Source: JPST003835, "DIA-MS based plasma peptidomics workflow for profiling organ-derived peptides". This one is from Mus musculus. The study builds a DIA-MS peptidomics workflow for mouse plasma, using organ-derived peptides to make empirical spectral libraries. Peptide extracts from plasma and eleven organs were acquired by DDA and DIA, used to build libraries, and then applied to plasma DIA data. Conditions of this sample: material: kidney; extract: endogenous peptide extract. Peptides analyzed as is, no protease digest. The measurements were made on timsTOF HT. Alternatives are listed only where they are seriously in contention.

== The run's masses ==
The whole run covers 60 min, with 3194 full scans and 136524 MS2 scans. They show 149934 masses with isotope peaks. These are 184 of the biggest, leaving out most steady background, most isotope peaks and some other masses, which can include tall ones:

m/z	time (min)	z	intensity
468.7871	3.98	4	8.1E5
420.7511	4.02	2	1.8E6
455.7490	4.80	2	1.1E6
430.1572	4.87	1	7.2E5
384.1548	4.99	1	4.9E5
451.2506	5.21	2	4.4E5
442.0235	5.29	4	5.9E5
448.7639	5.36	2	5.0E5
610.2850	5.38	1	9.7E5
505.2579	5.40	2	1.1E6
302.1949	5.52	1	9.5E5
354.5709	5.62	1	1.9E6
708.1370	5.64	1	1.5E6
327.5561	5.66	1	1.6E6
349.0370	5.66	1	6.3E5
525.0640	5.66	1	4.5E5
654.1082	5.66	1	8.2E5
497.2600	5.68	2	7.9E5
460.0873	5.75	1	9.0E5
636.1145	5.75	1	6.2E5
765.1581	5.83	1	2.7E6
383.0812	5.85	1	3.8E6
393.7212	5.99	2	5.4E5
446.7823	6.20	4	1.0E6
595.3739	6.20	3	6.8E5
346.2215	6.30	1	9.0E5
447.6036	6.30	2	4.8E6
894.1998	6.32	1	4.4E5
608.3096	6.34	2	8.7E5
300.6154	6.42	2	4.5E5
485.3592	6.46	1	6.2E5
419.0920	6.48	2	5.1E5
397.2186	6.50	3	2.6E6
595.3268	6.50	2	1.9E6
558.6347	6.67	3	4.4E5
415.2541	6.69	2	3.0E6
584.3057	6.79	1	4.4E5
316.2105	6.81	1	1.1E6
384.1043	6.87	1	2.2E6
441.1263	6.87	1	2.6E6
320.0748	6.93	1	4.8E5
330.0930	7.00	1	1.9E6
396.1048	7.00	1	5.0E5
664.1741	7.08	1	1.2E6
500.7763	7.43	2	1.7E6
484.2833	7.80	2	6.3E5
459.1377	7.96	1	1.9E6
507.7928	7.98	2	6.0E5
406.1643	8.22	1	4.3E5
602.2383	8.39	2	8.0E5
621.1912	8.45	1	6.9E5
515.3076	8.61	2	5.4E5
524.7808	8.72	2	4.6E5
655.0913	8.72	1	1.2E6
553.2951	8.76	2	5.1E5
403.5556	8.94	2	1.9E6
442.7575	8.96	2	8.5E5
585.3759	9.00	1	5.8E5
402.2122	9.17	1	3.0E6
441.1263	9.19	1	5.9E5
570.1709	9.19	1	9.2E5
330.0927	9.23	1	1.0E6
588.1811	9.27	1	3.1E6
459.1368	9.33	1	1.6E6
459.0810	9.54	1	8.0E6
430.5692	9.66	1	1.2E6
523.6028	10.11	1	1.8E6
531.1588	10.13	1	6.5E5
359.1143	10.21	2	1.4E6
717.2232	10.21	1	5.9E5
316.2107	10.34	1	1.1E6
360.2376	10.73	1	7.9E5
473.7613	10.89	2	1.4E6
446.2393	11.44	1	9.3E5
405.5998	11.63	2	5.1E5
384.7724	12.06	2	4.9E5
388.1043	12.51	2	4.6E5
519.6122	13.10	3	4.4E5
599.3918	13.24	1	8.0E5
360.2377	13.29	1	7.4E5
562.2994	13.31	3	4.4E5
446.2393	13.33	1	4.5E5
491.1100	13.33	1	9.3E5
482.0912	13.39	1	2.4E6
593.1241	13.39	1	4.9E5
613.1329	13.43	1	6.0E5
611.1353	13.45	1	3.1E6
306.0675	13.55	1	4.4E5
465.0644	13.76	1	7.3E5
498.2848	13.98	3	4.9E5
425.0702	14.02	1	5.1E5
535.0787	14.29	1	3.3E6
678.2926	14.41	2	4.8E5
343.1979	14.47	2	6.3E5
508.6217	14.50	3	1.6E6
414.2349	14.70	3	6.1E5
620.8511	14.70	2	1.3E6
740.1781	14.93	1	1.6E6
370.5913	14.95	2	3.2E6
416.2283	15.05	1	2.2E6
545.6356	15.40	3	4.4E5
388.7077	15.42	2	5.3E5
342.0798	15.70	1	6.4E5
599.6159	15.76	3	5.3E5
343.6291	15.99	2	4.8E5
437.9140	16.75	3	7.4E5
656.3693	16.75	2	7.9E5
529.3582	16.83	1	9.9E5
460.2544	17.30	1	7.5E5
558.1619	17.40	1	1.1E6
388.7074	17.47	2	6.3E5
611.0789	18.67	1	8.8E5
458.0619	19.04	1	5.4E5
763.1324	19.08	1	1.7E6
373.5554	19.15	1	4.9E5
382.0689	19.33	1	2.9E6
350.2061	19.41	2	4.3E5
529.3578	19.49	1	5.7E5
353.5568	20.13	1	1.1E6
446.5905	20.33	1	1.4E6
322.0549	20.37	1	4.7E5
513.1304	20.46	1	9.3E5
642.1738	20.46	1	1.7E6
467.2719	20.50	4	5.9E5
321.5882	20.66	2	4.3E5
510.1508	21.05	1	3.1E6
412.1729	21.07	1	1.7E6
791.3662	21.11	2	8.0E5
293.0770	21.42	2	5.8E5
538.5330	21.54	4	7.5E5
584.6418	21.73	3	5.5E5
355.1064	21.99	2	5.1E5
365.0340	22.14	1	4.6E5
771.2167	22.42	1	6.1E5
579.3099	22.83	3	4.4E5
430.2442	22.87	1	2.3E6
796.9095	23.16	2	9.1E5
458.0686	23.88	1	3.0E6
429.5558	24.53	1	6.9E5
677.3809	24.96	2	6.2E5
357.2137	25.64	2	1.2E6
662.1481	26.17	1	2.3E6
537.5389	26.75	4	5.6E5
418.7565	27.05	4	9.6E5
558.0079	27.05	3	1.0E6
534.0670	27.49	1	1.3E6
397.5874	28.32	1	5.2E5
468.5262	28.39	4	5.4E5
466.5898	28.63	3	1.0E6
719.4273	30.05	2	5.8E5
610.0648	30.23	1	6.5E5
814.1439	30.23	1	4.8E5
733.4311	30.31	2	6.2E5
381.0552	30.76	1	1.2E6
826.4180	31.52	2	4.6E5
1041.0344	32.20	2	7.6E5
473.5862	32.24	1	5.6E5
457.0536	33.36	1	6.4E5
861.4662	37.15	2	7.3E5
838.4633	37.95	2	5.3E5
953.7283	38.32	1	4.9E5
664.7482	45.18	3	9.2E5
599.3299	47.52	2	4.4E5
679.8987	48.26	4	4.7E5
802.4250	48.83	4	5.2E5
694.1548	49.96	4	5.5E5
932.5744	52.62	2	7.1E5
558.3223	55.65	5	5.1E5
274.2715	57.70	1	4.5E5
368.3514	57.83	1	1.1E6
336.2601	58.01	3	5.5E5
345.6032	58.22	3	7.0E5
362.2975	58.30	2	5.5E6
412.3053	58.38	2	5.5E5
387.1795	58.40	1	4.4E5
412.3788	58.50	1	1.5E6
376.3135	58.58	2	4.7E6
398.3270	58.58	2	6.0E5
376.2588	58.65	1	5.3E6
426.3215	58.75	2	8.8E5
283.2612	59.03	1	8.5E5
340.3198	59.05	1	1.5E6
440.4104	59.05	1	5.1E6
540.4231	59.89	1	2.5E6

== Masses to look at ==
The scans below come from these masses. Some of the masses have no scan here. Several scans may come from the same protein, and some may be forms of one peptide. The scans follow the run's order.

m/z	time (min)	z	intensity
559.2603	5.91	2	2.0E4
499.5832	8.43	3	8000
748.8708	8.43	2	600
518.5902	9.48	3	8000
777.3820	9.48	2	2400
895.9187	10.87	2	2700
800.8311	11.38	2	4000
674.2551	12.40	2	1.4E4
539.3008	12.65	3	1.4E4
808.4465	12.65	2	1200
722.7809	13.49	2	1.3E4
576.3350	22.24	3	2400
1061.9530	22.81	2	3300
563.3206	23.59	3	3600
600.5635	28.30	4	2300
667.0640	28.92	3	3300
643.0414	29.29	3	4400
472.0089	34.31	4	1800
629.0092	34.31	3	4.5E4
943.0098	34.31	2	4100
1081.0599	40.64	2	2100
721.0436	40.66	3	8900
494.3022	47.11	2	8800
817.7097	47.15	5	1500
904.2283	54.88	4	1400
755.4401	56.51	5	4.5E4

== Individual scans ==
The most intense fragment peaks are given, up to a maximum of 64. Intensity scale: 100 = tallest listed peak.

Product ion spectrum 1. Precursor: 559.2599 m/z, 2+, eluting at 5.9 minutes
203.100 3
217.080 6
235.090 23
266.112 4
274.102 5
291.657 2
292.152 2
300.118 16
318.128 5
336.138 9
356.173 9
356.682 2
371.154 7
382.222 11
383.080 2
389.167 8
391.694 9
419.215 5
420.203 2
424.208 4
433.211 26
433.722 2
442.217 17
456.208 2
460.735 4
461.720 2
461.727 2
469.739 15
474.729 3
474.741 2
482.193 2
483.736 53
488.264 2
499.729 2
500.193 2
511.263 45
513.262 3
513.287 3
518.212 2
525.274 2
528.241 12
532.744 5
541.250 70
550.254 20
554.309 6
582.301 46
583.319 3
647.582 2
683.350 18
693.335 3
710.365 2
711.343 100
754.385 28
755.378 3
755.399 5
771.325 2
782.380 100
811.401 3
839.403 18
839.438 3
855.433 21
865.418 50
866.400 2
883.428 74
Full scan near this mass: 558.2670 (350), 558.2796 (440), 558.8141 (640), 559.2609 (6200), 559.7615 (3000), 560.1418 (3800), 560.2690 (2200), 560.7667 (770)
Putative peptide: RGPAEAEATTD
Est. probability: 99%
Lower-ranked matches: none
Protein: Twinfilin-1 (Twf1, Q91YR1)
What each peak is: b7 711.343 | b8 782.380 | b9 883.428 | b10-H2O^2 483.736 | b9-H2O 865.418 | b6 582.301 | b5 511.263 | a8 754.385 | b9-H2O^2 433.211 | y2 235.090 | a9 855.433 | parent-H2O^2 550.254 | a7 683.350 | b9^2 442.217 | b4 382.222 | b8^2 391.694 | y3 336.138 | b7^2 356.173 | y4-H2O 389.167 | y2-H2O 217.080 | a6 554.309 | y3-H2O 318.128 | b7-H2O 693.335 | b9-NH3 866.400 | y5-H2O 518.212 | b6^2 291.657

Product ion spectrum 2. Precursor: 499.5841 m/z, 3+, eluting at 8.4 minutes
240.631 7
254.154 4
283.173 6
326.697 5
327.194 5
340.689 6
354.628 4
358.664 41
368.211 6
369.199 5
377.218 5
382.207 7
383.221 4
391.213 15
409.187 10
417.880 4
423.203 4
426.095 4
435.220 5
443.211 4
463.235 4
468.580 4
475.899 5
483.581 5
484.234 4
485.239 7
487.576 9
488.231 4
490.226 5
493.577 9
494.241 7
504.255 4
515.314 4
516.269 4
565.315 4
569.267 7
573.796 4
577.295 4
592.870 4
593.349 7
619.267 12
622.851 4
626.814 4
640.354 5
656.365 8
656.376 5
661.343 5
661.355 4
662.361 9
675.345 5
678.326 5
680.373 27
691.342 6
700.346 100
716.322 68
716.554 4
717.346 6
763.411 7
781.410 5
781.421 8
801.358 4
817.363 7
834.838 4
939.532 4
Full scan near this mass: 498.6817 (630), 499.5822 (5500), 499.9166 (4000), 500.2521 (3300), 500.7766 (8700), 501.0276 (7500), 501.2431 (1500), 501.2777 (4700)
Putative peptide: PPRELSTPERGEE
Est. probability: 99%
Lower-ranked matches: none
Protein: Testis-expressed protein 264 homolog (Tex264, E9Q137)
What each peak is: y12^2 700.346 | y6 716.322 | y6^2 358.664 | b6 680.373 | b7^2 391.213 | y5 619.267 | y7^2 409.187 | parent-H2O^3 493.577 | b6-H2O 662.361 | b7 781.421 | b4^2 240.631 | b7-H2O^2 382.207 | internal PERGE 569.267 | b7-H2O 763.411 | b5 593.349 | y7 817.363 | b6^2 340.689 | y12-H2O^2 691.342 | y4 490.226 | b12^2 675.345 | b10-NH3^2 573.796 | b9^2 504.255 | b4-NH3 463.235

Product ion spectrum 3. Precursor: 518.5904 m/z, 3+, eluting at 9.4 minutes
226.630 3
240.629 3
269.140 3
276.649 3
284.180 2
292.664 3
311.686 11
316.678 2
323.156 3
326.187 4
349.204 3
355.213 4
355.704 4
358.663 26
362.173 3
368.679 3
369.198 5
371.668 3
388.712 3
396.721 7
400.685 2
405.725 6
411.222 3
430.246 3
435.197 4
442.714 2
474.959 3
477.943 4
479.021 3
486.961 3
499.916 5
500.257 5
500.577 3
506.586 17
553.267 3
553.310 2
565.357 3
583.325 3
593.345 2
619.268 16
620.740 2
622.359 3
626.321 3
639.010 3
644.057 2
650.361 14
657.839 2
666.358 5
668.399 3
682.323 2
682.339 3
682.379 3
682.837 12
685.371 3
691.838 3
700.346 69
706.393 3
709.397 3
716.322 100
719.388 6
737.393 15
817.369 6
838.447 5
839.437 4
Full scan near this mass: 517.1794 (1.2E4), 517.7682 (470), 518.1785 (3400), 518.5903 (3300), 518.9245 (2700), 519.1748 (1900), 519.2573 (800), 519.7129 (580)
Compared with scan 2, the neutral mass is about 57.02 Da heavier. Shared peaks include scan 2's y5, y6, y6^2, y7 and y12^2. Shifted by that mass, divided by the ion's charge: that scan's b4^2 to 269.140 (b5^2 here), b5 to 650.361 (b6 here), b6 to 737.393 (b7 here), b6^2 to 369.198 (b7^2 here), b7 to 838.447 (b8 here).
Putative peptide: GPPRELSTPERGEE
Est. probability: 90%
Lower-ranked matches: none
Protein: Testis-expressed protein 264 homolog (Tex264, E9Q137)
What each peak is: y6 716.322 | y12^2 700.346 | y6^2 358.663 | y5 619.268 | b7 737.393 | b6 650.361 | y7 817.369 | b7-H2O 719.388 | b7^2 369.198 | b8 838.447 | b5^2 269.140 | a7 709.397 | y12-NH3^2 691.838 | b6-H2O^2 316.678

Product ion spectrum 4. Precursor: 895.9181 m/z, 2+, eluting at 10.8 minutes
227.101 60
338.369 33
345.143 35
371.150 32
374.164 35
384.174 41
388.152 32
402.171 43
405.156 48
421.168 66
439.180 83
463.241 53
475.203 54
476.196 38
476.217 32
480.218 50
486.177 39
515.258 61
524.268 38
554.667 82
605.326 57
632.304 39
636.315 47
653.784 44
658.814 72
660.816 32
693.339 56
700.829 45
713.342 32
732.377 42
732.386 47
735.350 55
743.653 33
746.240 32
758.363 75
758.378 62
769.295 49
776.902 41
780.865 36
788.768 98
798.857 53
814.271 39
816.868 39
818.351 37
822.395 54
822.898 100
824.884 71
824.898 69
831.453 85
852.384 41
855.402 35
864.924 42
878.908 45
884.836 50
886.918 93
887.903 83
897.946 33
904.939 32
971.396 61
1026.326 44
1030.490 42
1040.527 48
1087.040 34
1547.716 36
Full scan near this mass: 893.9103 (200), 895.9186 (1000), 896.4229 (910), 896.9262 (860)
Putative peptide: [+42.0106]-TTETGPDSEVKKAQEE
Est. probability: 90%
Lower-ranked matches: none
Protein: Band 4.1-like protein 1 (Epb41l1, Q9Z2H5)
What each peak is: b15^2 M+1 822.898 | parent-H2O^2 886.918 | y7 831.453 | y12^2 658.814 | y9-H2O^2 515.258 | b2-H2O 227.101 | b4 475.203 | b15^2 822.395 | y3 405.156 | y6 732.386 | y13-NH3^2 700.829 | y9-NH3 1030.490 | y4 476.196 | y9^2 524.268

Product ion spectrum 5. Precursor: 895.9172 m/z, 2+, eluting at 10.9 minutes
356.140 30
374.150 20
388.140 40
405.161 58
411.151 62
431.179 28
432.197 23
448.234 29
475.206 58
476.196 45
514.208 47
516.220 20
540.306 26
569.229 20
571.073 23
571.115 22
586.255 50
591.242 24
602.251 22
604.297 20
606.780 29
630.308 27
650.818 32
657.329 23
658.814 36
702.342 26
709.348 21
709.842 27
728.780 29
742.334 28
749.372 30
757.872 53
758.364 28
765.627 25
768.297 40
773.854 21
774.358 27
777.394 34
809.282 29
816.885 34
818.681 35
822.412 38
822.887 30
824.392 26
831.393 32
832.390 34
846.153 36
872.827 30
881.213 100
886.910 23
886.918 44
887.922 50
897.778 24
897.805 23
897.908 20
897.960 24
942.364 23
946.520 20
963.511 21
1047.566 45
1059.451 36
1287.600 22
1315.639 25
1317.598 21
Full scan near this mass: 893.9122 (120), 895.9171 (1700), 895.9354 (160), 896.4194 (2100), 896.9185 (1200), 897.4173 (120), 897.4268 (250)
Same precursor as scan 4 and at about the same time. The peaks in common include scan 4's b4, y3, y4 and y12^2.
Putative peptide: [+42.0106]-TTETGPDSEVKKAQEE
Est. probability: 99%
Lower-ranked matches: none
Protein: Band 4.1-like protein 1 (Epb41l1, Q9Z2H5)
What each peak is: y3 405.161 | b4 475.206 | b14^2 757.872 | b5-H2O 514.208 | y4 476.196 | y3-NH3 388.140 | b10 1059.451 | y12^2 658.814 | b3-H2O 356.140 | internal DSEV 431.179 | y11^2 630.308 | y14^2 M+1 774.358 | y15^2 824.392 | b12 1315.639 | parent-H2O^2 886.910 | b9-H2O 942.364 | y14^2 773.854 | y13^2 709.348 | b3 374.150 | y5 604.297

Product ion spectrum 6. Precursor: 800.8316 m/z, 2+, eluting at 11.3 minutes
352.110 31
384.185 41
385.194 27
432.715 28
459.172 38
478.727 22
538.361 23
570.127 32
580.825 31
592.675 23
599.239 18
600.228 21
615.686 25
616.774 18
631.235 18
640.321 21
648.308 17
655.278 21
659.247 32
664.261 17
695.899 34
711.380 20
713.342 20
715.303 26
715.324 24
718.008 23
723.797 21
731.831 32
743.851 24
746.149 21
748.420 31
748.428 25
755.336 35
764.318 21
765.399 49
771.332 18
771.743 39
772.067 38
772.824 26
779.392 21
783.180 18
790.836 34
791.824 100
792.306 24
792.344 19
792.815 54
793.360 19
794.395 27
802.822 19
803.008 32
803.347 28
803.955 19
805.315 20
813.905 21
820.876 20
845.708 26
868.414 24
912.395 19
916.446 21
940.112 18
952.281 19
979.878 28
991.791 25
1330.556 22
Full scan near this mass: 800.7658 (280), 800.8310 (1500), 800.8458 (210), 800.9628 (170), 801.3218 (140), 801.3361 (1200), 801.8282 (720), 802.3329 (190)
Putative peptide: RPQEEDMTDDLDH
Est. probability: 85%
Lower-ranked matches: other, 15%
Protein: Glycine N-acyltransferase-like protein Keg1 (Keg1, Q9DCY0)
What each peak is: parent-H2O^2 791.824 | y3 384.185 | b6 755.336 | y6 715.303 | parent-NH3^2 792.306 | b11 1330.556 | b10-H2O^2 600.228

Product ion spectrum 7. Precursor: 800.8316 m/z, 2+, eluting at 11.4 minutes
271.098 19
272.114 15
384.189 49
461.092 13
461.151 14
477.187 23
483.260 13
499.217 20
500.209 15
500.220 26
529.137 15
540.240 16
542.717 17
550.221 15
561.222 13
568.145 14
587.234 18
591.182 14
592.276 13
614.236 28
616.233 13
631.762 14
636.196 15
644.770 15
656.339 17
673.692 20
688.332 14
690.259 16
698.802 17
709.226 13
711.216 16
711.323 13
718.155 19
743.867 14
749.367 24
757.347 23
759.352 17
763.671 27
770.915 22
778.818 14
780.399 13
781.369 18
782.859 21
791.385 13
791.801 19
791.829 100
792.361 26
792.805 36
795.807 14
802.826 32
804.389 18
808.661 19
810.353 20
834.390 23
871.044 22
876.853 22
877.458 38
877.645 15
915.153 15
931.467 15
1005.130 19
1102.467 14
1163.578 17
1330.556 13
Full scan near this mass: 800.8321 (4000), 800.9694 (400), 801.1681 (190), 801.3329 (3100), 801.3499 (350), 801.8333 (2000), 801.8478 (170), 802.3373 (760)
Putative peptide: RPQEEDMTDDLDH
Est. probability: 90%
Lower-ranked matches: none
Protein: Glycine N-acyltransferase-like protein Keg1 (Keg1, Q9DCY0)
What each peak is: parent-H2O^2 791.829 | y3 384.189 | y5 614.236 | y4 499.217 | y2 271.098 | b9-H2O^2 542.717 | b9 1102.467 | b11 1330.556

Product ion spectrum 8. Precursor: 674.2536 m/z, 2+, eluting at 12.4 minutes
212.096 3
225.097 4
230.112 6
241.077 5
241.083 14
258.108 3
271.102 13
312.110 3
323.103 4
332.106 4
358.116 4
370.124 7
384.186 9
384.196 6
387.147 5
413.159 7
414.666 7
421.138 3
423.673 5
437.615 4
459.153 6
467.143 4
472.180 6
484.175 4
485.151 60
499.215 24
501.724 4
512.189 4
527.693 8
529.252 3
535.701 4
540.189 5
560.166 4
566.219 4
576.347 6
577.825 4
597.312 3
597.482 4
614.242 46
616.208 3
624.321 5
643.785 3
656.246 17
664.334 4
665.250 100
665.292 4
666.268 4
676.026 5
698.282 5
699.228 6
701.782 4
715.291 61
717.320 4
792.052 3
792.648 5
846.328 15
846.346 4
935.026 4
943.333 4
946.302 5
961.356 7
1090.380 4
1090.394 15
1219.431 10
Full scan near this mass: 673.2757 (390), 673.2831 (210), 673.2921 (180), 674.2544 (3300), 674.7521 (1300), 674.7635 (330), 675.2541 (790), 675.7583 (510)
Against scan 7, the neutral mass is about 253.16 Da lighter. Recurring here: scan 7's y2, y3, y4 and y5.
Putative peptide: QEEDMTDDLDH
Est. probability: 99%
Lower-ranked matches: none
Protein: Glycine N-acyltransferase-like protein Keg1 (Keg1, Q9DCY0)
What each peak is: parent-H2O^2 665.250 | y6 715.291 | b4-NH3 485.151 | y5 614.242 | y4 499.215 | y7 846.328 | y9 1090.394 | b2-NH3 241.083 | y2 271.102 | y10 1219.431 | y3 384.186 | y7-H2O^2 414.666 | b3-NH3 370.124 | y8 961.356 | y8-H2O^2 472.180 | a2 230.112 | b3 387.147 | y7^2 423.673 | b8-H2O 946.302 | internal TDD 332.106 | b4-H2O 484.175 | y8-H2O 943.333 | b2 258.108

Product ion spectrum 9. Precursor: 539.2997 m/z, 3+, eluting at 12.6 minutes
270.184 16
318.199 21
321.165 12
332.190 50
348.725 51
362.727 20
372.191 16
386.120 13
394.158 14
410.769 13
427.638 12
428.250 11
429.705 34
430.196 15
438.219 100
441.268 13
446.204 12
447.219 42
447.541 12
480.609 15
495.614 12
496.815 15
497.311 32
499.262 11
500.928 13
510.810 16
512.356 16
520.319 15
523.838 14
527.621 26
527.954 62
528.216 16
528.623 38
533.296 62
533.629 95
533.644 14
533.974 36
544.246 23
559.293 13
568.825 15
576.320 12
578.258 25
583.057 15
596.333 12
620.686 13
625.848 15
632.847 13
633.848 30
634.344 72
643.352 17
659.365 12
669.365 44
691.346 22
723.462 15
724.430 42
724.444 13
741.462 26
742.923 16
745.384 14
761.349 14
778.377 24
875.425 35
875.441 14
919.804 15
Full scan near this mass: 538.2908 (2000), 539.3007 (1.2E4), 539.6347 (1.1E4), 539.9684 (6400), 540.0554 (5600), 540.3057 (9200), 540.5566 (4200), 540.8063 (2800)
Putative peptide: QTAKKLAPSLMDAKN
Est. probability: 90%
Lower-ranked matches: none
Protein: Glycine N-acyltransferase-like protein Keg1 (Keg1, Q9DCY0)
What each peak is: y8^2 438.219 | parent-NH3^3 533.629 | b12-NH3^2 634.344 | parent-H2O^3 533.296 | y3 332.190 | b13-H2O^2 669.365 | b7-NH3 724.430 | y4 447.219 | y8 875.425 | y8-NH3^2 429.705 | b12-H2O^2 633.848 | b7 741.462 | y5 578.258 | y7 778.377 | internal PSLMD 544.246 | y6 691.346 | b7-NH3^2 362.727 | b10-H2O^2 510.810 | b7-H2O 723.462 | y4-NH3 430.196 | y7-NH3 761.349 | internal MDAK 446.204

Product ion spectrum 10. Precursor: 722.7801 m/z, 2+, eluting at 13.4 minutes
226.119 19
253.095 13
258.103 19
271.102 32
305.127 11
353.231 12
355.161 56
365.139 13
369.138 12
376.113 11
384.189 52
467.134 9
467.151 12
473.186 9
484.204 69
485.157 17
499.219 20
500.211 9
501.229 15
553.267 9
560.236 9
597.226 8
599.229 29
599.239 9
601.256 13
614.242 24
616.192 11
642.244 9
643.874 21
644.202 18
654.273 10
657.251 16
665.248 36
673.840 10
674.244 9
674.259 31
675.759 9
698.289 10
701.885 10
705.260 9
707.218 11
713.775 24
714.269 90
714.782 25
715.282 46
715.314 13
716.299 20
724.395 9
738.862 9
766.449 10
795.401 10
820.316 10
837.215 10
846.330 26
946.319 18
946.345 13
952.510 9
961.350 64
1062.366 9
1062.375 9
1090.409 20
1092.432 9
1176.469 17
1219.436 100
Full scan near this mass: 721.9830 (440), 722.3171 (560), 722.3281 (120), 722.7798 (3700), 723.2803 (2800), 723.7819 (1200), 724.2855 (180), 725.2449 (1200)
Against scan 8, this peptide measures about 97.05 Da heavier. Recurring here: that scan's y3, y4, y5, y6, y7, y8, y9 and y10. Moved by the same mass: that scan's b2 to 355.161 (b3 here), b3 to 484.204 (b4 here).
Putative peptide: PQEEDMTDDLDH
Est. probability: 99%
Lower-ranked matches: none
Protein: Glycine N-acyltransferase-like protein Keg1 (Keg1, Q9DCY0)
What each peak is: y10 1219.436 | parent-NH3^2 714.269 | b4 484.204 | y8 961.350 | b3 355.161 | y3 384.189 | y6 715.282 | y11-H2O^2 665.248 | y2 271.102 | y11^2 674.259 | b5 599.229 | y7 846.330 | parent-H2O^2 713.775 | y5 614.242 | y4 499.219 | y9 1090.409 | b2 226.119 | y2-H2O 253.095 | b8 946.345

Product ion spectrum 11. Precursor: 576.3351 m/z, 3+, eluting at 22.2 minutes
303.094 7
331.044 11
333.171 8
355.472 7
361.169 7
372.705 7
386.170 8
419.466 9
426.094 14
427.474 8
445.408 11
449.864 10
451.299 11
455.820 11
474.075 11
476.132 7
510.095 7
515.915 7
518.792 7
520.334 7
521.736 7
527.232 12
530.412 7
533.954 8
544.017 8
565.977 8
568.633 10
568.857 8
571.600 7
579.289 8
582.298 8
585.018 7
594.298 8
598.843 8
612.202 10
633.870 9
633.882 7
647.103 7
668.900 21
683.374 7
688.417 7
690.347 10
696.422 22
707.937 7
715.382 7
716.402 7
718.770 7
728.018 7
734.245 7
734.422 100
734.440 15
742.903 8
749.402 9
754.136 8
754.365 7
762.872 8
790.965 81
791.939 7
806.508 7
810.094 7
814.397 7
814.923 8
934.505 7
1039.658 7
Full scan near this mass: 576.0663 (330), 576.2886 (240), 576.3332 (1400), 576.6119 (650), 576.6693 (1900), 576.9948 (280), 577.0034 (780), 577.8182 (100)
Putative peptide: SLAIRKKIEPEAMLQ
Est. probability: 90%
Lower-ranked matches: none
Protein: Band 4.1-like protein 1 (Epb41l1, Q9Z2H5)
What each peak is: b13^2 734.422 | b14^2 790.965 | b12^2 668.900 | b8^2 455.820 | b10^2 568.857 | b9 1039.658 | b9^2 520.334

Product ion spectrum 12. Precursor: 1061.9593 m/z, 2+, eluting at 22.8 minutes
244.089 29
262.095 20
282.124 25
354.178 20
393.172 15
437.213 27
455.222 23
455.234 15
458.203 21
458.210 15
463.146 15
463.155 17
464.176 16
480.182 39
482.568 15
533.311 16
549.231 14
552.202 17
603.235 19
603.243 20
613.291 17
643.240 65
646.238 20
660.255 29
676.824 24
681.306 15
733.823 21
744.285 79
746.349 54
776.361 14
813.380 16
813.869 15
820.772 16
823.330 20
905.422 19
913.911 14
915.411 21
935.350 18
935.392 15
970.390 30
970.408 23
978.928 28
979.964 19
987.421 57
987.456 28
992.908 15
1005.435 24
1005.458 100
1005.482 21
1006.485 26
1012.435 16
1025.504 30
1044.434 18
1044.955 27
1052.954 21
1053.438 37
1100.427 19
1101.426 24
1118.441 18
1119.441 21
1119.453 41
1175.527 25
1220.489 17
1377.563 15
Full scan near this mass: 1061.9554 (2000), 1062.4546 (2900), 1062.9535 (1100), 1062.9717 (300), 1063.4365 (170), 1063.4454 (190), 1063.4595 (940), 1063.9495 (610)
Putative peptide: QPQTQYSATPNYTYSNEM
Est. probability: 90%
Lower-ranked matches: none
Protein: Secretory carrier-associated membrane protein 5 (Scamp5, Q9JKD3)
What each peak is: b9 1005.458 | y6 744.285 | y5 643.240 | b6 746.349 | y4 480.182 | parent-NH3^2 1053.438 | b9-H2O 987.456 | b4-H2O 437.213 | y9-NH3 1101.426 | b4 455.222 | parent-H2O^2 1052.954 | y9 M+1 1119.441 | b3 354.178 | y9-H2O 1100.427 | y9 1118.441 | y12 1377.563 | y4-NH3 463.146

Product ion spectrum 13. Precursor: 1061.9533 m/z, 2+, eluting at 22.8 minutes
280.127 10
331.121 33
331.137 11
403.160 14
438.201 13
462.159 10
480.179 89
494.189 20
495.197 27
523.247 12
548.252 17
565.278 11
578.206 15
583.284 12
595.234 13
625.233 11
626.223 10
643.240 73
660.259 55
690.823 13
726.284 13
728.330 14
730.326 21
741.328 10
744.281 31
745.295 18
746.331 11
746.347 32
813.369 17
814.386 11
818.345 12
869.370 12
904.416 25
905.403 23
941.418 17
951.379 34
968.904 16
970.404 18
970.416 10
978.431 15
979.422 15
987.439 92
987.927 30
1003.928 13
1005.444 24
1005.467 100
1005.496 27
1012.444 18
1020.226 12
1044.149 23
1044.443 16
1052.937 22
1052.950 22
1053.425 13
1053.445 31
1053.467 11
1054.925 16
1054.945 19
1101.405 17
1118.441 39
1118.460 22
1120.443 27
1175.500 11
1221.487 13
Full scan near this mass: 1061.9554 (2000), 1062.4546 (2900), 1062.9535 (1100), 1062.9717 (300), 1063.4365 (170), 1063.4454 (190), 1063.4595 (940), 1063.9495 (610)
Same precursor as scan 12 and at about the same time. Shared peaks include that scan's b6, b9, y4, y5, y6 and y9.
Putative peptide: QPQTQYSATPNYTYSNEM
Est. probability: 90%
Lower-ranked matches: none
Protein: Secretory carrier-associated membrane protein 5 (Scamp5, Q9JKD3)
What each peak is: b9 1005.467 | y4 480.179 | y5 643.240 | y9 1118.441 | b6 746.347 | y6 744.281 | parent-NH3^2 1053.445 | b8 904.416 | parent-H2O^2 1052.950 | internal YSNE 494.189 | b6-H2O 728.330 | b4-NH3 438.201 | y6-H2O 726.284 | b5 583.284 | b5-H2O 565.278 | y5-H2O 625.233

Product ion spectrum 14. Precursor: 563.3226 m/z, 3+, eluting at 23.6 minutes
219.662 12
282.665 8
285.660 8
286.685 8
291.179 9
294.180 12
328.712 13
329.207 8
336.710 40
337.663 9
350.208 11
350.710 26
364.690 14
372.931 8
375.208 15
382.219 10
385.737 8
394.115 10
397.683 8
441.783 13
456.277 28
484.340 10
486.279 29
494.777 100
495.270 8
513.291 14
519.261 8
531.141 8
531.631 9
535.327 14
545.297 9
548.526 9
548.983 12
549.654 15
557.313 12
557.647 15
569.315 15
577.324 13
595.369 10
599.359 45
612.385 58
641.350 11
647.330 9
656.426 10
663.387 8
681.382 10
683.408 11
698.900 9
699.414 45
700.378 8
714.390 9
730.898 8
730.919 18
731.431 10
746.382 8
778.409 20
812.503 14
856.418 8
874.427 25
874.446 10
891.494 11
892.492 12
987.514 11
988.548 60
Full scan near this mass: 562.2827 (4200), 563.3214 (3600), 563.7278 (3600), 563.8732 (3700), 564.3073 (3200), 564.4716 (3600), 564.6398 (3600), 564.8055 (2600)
Putative peptide: SRNKLTPLDQQLFK
Est. probability: 99%
Lower-ranked matches: none
Protein: Glycine N-acyltransferase-like protein Keg1 (Keg1, Q9DCY0)
What each peak is: y8^2 494.777 | y8 988.548 | b5 599.359 | b4 486.279 | b6^2 350.710 | y6 778.409 | parent-NH3^3 557.647 | b9^2 513.291 | y4 535.327 | b10^2 577.324 | y7 M+1 892.492 | y2 294.180 | parent-H2O^3 557.313 | b11^2 641.350 | y7 891.494 | y12-NH3^2 714.390 | b5-H2O^2 291.179 | y9^2 545.297 | y5 663.387

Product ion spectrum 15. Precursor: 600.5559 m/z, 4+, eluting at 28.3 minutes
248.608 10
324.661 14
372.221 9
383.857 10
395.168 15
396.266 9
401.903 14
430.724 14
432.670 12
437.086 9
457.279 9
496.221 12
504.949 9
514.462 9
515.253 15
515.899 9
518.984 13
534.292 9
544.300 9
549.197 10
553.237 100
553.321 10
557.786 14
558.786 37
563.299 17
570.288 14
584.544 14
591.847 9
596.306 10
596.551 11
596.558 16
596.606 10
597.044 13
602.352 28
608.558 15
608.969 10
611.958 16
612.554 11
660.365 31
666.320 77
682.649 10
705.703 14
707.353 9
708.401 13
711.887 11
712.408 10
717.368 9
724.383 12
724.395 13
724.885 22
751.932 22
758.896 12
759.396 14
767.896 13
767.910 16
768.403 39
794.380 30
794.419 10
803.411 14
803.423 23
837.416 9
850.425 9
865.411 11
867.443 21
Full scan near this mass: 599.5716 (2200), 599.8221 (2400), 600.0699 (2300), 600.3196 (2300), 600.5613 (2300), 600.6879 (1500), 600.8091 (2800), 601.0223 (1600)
Putative peptide: [+42.0106]-SHQTGIQASEDVKEIFARARN
Est. probability: 90%
Lower-ranked matches: none
Protein: Twinfilin-1 (Twf1, Q91YR1)
What each peak is: b5 553.237 | b6 666.320 | b7 794.380 | y10^2 602.352 | y14^2 803.423 | y15^2 867.443 | parent-NH3^4 M+1 596.558 | b3 395.168 | y13-NH3^2 759.396 | b6-H2O^2 324.661 | y10^3 401.903 | y13^2 767.896 | y12^2 724.383 | b4 496.221 | y13-H2O^2 758.896 | b8 865.411 | y14-H2O^2 794.419 | b4^2 248.608 | parent-NH3^4 596.306 | y9-NH3^2 544.300 | a8 837.416 | y6-NH3 717.368

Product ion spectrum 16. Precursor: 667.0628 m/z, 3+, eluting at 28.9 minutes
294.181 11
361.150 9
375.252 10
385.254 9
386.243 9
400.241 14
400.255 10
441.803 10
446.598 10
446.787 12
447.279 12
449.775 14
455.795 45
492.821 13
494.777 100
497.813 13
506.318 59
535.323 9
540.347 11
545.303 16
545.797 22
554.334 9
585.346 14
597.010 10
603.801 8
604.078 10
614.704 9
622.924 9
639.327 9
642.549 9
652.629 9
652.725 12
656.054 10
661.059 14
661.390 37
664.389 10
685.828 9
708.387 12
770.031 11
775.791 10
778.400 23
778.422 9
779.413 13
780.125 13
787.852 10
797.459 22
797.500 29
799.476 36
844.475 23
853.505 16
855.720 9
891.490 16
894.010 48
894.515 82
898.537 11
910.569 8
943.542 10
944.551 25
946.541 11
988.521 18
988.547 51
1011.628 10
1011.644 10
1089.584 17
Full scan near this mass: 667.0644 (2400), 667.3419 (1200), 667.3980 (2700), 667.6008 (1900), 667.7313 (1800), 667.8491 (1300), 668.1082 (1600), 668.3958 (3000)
Compared with scan 14, this peptide measures about 311.22 Da heavier. Shared peaks include that scan's y2, y4, y6, y7, y8, y8^2 and y9^2. Moved by the same mass, divided by the ion's charge: that scan's b4 to 797.500 (b7 here), b5 to 910.569 (b8 here), b6^2 to 506.318 (b9^2 here).
Putative peptide: LVVSRNKLTPLDQQLFK
Est. probability: 99%
Lower-ranked matches: none
Protein: Glycine N-acyltransferase-like protein Keg1 (Keg1, Q9DCY0)
What each peak is: y8^2 494.777 | y15^2 M+1 894.515 | b9^2 506.318 | y8 988.547 | y15^2 894.010 | b8^2 455.795 | parent-NH3^3 661.390 | b7 797.500 | y6 778.400 | y14^2 844.475 | y9 1089.584 | y9^2 545.303 | y7 891.490 | b15^2 853.505 | parent-H2O^3 661.059 | b9-NH3^2 497.813 | b8-H2O^2 446.787 | b8-NH3^2 447.279 | y2 294.181 | y16^2 943.542 | b9 1011.628 | y4 535.323 | b8 910.569

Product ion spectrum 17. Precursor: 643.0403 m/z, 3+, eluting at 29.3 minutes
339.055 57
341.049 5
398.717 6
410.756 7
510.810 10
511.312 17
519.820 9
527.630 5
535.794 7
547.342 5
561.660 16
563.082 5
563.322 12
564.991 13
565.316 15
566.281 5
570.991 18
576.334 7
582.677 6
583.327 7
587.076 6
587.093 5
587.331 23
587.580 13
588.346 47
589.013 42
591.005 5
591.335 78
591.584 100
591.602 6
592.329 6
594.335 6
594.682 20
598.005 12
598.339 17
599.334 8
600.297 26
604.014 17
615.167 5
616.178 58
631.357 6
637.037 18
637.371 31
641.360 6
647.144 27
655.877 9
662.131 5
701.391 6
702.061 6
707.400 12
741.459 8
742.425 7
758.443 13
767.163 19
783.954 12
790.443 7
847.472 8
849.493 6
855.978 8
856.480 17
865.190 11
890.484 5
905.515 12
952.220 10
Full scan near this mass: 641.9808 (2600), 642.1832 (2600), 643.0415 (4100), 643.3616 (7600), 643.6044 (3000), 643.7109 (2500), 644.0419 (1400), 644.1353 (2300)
Putative peptide: QTAKKLAPSLMDAKNLVV
Est. probability: 90%
Lower-ranked matches: none
Protein: Glycine N-acyltransferase-like protein Keg1 (Keg1, Q9DCY0)
What each peak is: parent-NH3^3 637.371 | parent-H2O^3 637.037 | b10-NH3^2 511.312 | y7 758.443 | b17^2 905.515 | b10-H2O^2 510.810 | b10^2 519.820 | b16-NH3^2 847.472 | b7 741.459 | b16^2 855.978 | b14^2 742.425 | b11-H2O^2 576.334 | b15-H2O^2 790.443 | b8-H2O^2 410.756 | y16^2 849.493

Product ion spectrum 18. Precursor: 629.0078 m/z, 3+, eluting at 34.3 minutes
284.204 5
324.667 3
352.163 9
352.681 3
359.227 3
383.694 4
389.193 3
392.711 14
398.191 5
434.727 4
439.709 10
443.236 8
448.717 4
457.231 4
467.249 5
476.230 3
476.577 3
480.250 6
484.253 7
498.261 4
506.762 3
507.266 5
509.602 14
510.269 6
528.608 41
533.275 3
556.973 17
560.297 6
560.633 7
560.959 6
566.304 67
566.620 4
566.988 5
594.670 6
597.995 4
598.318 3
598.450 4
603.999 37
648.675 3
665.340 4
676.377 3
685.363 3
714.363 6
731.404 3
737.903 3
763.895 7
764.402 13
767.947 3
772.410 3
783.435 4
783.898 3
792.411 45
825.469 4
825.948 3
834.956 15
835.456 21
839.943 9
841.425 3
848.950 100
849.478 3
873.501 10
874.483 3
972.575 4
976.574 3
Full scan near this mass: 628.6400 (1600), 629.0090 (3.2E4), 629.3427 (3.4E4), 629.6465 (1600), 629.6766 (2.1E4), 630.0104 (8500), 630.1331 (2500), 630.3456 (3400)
Putative peptide: HVDKANFTVQRMVGLLG
Est. probability: 99%
Lower-ranked matches: none
Protein: Glycine N-acyltransferase-like protein Keg1 (Keg1, Q9DCY0)
What each peak is: b15^2 848.950 | b14^2 792.411 | y8 873.501 | b15-H2O^2 839.943 | b3 352.163 | b13^2 763.895 | b12^2 714.363 | b4 480.250 | b7-NH3^2 398.191 | y9 972.575 | b6 665.340 | b8^2 457.231 | b8-NH3^2 448.717 | b5-H2O 533.275 | b9^2 506.762 | y16^2 874.483 | y4 359.227 | b14-NH3^2 783.898

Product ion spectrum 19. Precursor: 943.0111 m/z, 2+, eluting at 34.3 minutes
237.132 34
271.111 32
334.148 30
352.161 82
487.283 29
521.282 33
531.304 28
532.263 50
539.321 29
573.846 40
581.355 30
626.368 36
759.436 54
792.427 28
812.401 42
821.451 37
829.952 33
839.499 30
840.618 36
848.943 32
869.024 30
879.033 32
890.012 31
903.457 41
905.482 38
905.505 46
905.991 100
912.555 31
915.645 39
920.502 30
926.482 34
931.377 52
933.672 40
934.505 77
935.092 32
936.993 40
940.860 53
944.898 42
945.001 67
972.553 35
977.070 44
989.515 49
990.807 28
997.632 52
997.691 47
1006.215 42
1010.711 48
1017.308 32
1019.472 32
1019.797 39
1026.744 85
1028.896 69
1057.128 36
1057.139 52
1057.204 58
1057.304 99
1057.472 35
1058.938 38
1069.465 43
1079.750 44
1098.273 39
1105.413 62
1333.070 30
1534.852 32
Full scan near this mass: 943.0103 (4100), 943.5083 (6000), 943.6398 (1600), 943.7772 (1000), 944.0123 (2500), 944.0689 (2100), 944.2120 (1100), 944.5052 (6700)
The same neutral mass as scan 18, in a different charge state and at about the same time. The peaks in common include that scan's b3, b15^2 and y9.
Putative peptide: HVDKANFTVQRMVGLLG
Est. probability: 90%
Lower-ranked matches: none
Protein: Glycine N-acyltransferase-like protein Keg1 (Keg1, Q9DCY0)
What each peak is: b3 352.161 | b7 812.401 | b16^2 905.482 | y9 972.553 | b2 237.132 | b15^2 848.943 | b3-H2O 334.148

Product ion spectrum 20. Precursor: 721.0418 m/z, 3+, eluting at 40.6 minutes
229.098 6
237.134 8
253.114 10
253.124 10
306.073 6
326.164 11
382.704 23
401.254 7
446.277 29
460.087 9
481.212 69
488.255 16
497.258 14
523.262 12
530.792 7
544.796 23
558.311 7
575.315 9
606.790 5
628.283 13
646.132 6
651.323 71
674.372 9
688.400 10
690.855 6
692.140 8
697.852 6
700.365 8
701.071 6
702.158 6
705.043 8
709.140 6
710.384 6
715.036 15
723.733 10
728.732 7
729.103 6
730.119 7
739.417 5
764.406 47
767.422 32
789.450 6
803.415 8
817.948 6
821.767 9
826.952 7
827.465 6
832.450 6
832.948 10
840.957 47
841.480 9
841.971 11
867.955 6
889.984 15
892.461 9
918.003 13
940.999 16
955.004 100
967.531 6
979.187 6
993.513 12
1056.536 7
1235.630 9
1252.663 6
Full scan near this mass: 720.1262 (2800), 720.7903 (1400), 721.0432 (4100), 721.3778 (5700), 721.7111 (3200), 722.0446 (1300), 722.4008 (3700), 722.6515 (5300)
Putative peptide: HVASQQIQTLEKLGFPMYA
Est. probability: 99%
Lower-ranked matches: none
Protein: Glycine N-acyltransferase-like protein Keg1 (Keg1, Q9DCY0)
What each peak is: b17^2 955.004 | b6 651.323 | y4 481.212 | b7 764.406 | b15^2 840.957 | b14^2 767.422 | internal KLGF 446.277 | b7^2 382.704 | b10-H2O^2 544.796 | b9-H2O^2 488.255 | parent-H2O^3 715.036 | b9^2 497.258 | y5 628.283 | b5 523.262 | b9 993.513 | b6^2 326.164 | b15-NH3^2 M+1 832.948 | b11 1235.630 | b8 892.461 | b2 237.134 | b15-NH3^2 832.450 | internal PM 229.098

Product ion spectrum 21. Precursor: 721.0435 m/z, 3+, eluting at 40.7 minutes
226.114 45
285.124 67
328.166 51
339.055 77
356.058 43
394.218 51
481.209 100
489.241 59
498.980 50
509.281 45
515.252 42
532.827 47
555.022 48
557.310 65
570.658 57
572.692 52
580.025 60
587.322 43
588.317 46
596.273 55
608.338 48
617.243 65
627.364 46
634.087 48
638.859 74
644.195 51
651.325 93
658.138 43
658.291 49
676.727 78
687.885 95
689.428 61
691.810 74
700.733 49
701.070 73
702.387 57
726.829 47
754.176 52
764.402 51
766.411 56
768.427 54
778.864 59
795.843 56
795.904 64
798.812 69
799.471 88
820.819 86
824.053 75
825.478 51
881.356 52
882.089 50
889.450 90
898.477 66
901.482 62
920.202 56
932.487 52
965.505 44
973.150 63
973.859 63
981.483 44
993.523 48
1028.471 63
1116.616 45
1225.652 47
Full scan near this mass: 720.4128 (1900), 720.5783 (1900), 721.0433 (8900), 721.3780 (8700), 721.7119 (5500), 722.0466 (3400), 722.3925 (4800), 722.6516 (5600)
The same precursor as scan 20 and at about the same time. The peaks in common include that scan's b6, b7, b9 and y4.
Putative peptide: HVASQQIQTLEKLGFPMYA
Est. probability: 60%
Lower-ranked matches: other, 40%
Protein: Glycine N-acyltransferase-like protein Keg1 (Keg1, Q9DCY0), if the peptide is right
What each peak is: y4 481.209 | b6 651.325 | b7 764.402 | b9 993.523

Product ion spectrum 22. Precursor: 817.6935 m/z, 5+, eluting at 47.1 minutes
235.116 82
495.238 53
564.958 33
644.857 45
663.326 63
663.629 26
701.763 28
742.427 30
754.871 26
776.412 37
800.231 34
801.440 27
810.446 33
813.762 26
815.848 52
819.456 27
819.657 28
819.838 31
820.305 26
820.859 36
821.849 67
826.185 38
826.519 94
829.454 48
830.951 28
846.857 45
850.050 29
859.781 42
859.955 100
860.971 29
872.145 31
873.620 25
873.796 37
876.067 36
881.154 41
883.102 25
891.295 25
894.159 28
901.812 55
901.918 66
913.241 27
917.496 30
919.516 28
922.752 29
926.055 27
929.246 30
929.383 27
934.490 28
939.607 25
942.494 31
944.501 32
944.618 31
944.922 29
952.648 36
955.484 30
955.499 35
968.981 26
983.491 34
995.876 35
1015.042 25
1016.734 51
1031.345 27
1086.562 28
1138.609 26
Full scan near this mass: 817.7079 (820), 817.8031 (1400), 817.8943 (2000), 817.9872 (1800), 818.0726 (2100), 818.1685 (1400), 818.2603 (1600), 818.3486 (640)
Putative peptide: no reliable match

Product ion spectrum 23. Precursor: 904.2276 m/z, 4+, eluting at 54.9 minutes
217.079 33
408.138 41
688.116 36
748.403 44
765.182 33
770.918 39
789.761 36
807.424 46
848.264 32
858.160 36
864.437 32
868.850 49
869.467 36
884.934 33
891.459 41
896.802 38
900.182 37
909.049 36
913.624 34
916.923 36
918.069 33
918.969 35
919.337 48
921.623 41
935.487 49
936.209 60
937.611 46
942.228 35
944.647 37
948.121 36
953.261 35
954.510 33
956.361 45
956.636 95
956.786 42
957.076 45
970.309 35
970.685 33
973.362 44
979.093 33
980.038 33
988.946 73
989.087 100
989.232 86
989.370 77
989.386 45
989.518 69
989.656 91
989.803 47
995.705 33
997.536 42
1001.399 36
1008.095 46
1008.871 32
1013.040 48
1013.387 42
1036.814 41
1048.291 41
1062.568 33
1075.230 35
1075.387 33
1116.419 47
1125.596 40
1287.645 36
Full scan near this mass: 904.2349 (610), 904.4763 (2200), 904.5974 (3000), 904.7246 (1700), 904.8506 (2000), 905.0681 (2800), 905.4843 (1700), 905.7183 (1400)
Putative peptide: no peptide assigned

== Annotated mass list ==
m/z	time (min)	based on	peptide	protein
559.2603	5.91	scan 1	RGPAEAEATTD	Twf1
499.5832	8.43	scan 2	PPRELSTPERGEE	Tex264
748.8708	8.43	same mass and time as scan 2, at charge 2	PPRELSTPERGEE	Tex264
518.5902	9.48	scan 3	GPPRELSTPERGEE	Tex264
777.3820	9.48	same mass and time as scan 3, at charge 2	GPPRELSTPERGEE	Tex264
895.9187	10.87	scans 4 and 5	[+42.0106]-TTETGPDSEVKKAQEE	Epb41l1
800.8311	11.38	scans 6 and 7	RPQEEDMTDDLDH	Keg1
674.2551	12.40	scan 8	QEEDMTDDLDH	Keg1
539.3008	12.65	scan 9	QTAKKLAPSLMDAKN	Keg1
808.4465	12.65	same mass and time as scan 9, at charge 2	QTAKKLAPSLMDAKN	Keg1
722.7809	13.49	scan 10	PQEEDMTDDLDH	Keg1
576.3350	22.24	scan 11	SLAIRKKIEPEAMLQ	Epb41l1
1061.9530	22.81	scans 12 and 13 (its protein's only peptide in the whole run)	QPQTQYSATPNYTYSNEM	Scamp5 (rests on one peptide)
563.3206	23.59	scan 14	SRNKLTPLDQQLFK	Keg1
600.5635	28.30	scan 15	[+42.0106]-SHQTGIQASEDVKEIFARARN	Twf1
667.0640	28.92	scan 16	LVVSRNKLTPLDQQLFK	Keg1
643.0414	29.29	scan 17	QTAKKLAPSLMDAKNLVV	Keg1
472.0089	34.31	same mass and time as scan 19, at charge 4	HVDKANFTVQRMVGLLG	Keg1
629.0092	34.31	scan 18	HVDKANFTVQRMVGLLG	Keg1
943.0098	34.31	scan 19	HVDKANFTVQRMVGLLG	Keg1
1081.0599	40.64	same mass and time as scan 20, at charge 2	HVASQQIQTLEKLGFPMYA	Keg1
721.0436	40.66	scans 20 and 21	HVASQQIQTLEKLGFPMYA	Keg1
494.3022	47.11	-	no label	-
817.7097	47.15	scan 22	no label	-
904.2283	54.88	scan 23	no label	-
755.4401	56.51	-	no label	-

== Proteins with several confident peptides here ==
- Scans 1 and 15: 2 peptides of Twinfilin-1 (Twf1, Q91YR1). These scans cover residues 2-22 and 340-350 of its 350 residues.
- Scans 2 and 3: 2 peptides of Testis-expressed protein 264 homolog (Tex264, E9Q137). These scans cover residues 296-309 of its 309 residues.
- Scans 4, 5 and 11: 2 peptides of Band 4.1-like protein 1 (Epb41l1, Q9Z2H5). These scans cover residues 2-17 and 703-717 of its 879 residues.
- Scans 6, 7, 8, 9, 10, 14, 16, 17, 18, 19 and 20: 9 peptides of Glycine N-acyltransferase-like protein Keg1 (Keg1, Q9DCY0). These scans cover residues 58-70, 137-168 and 244-279 of its 295 residues. Scan 21 may belong here too.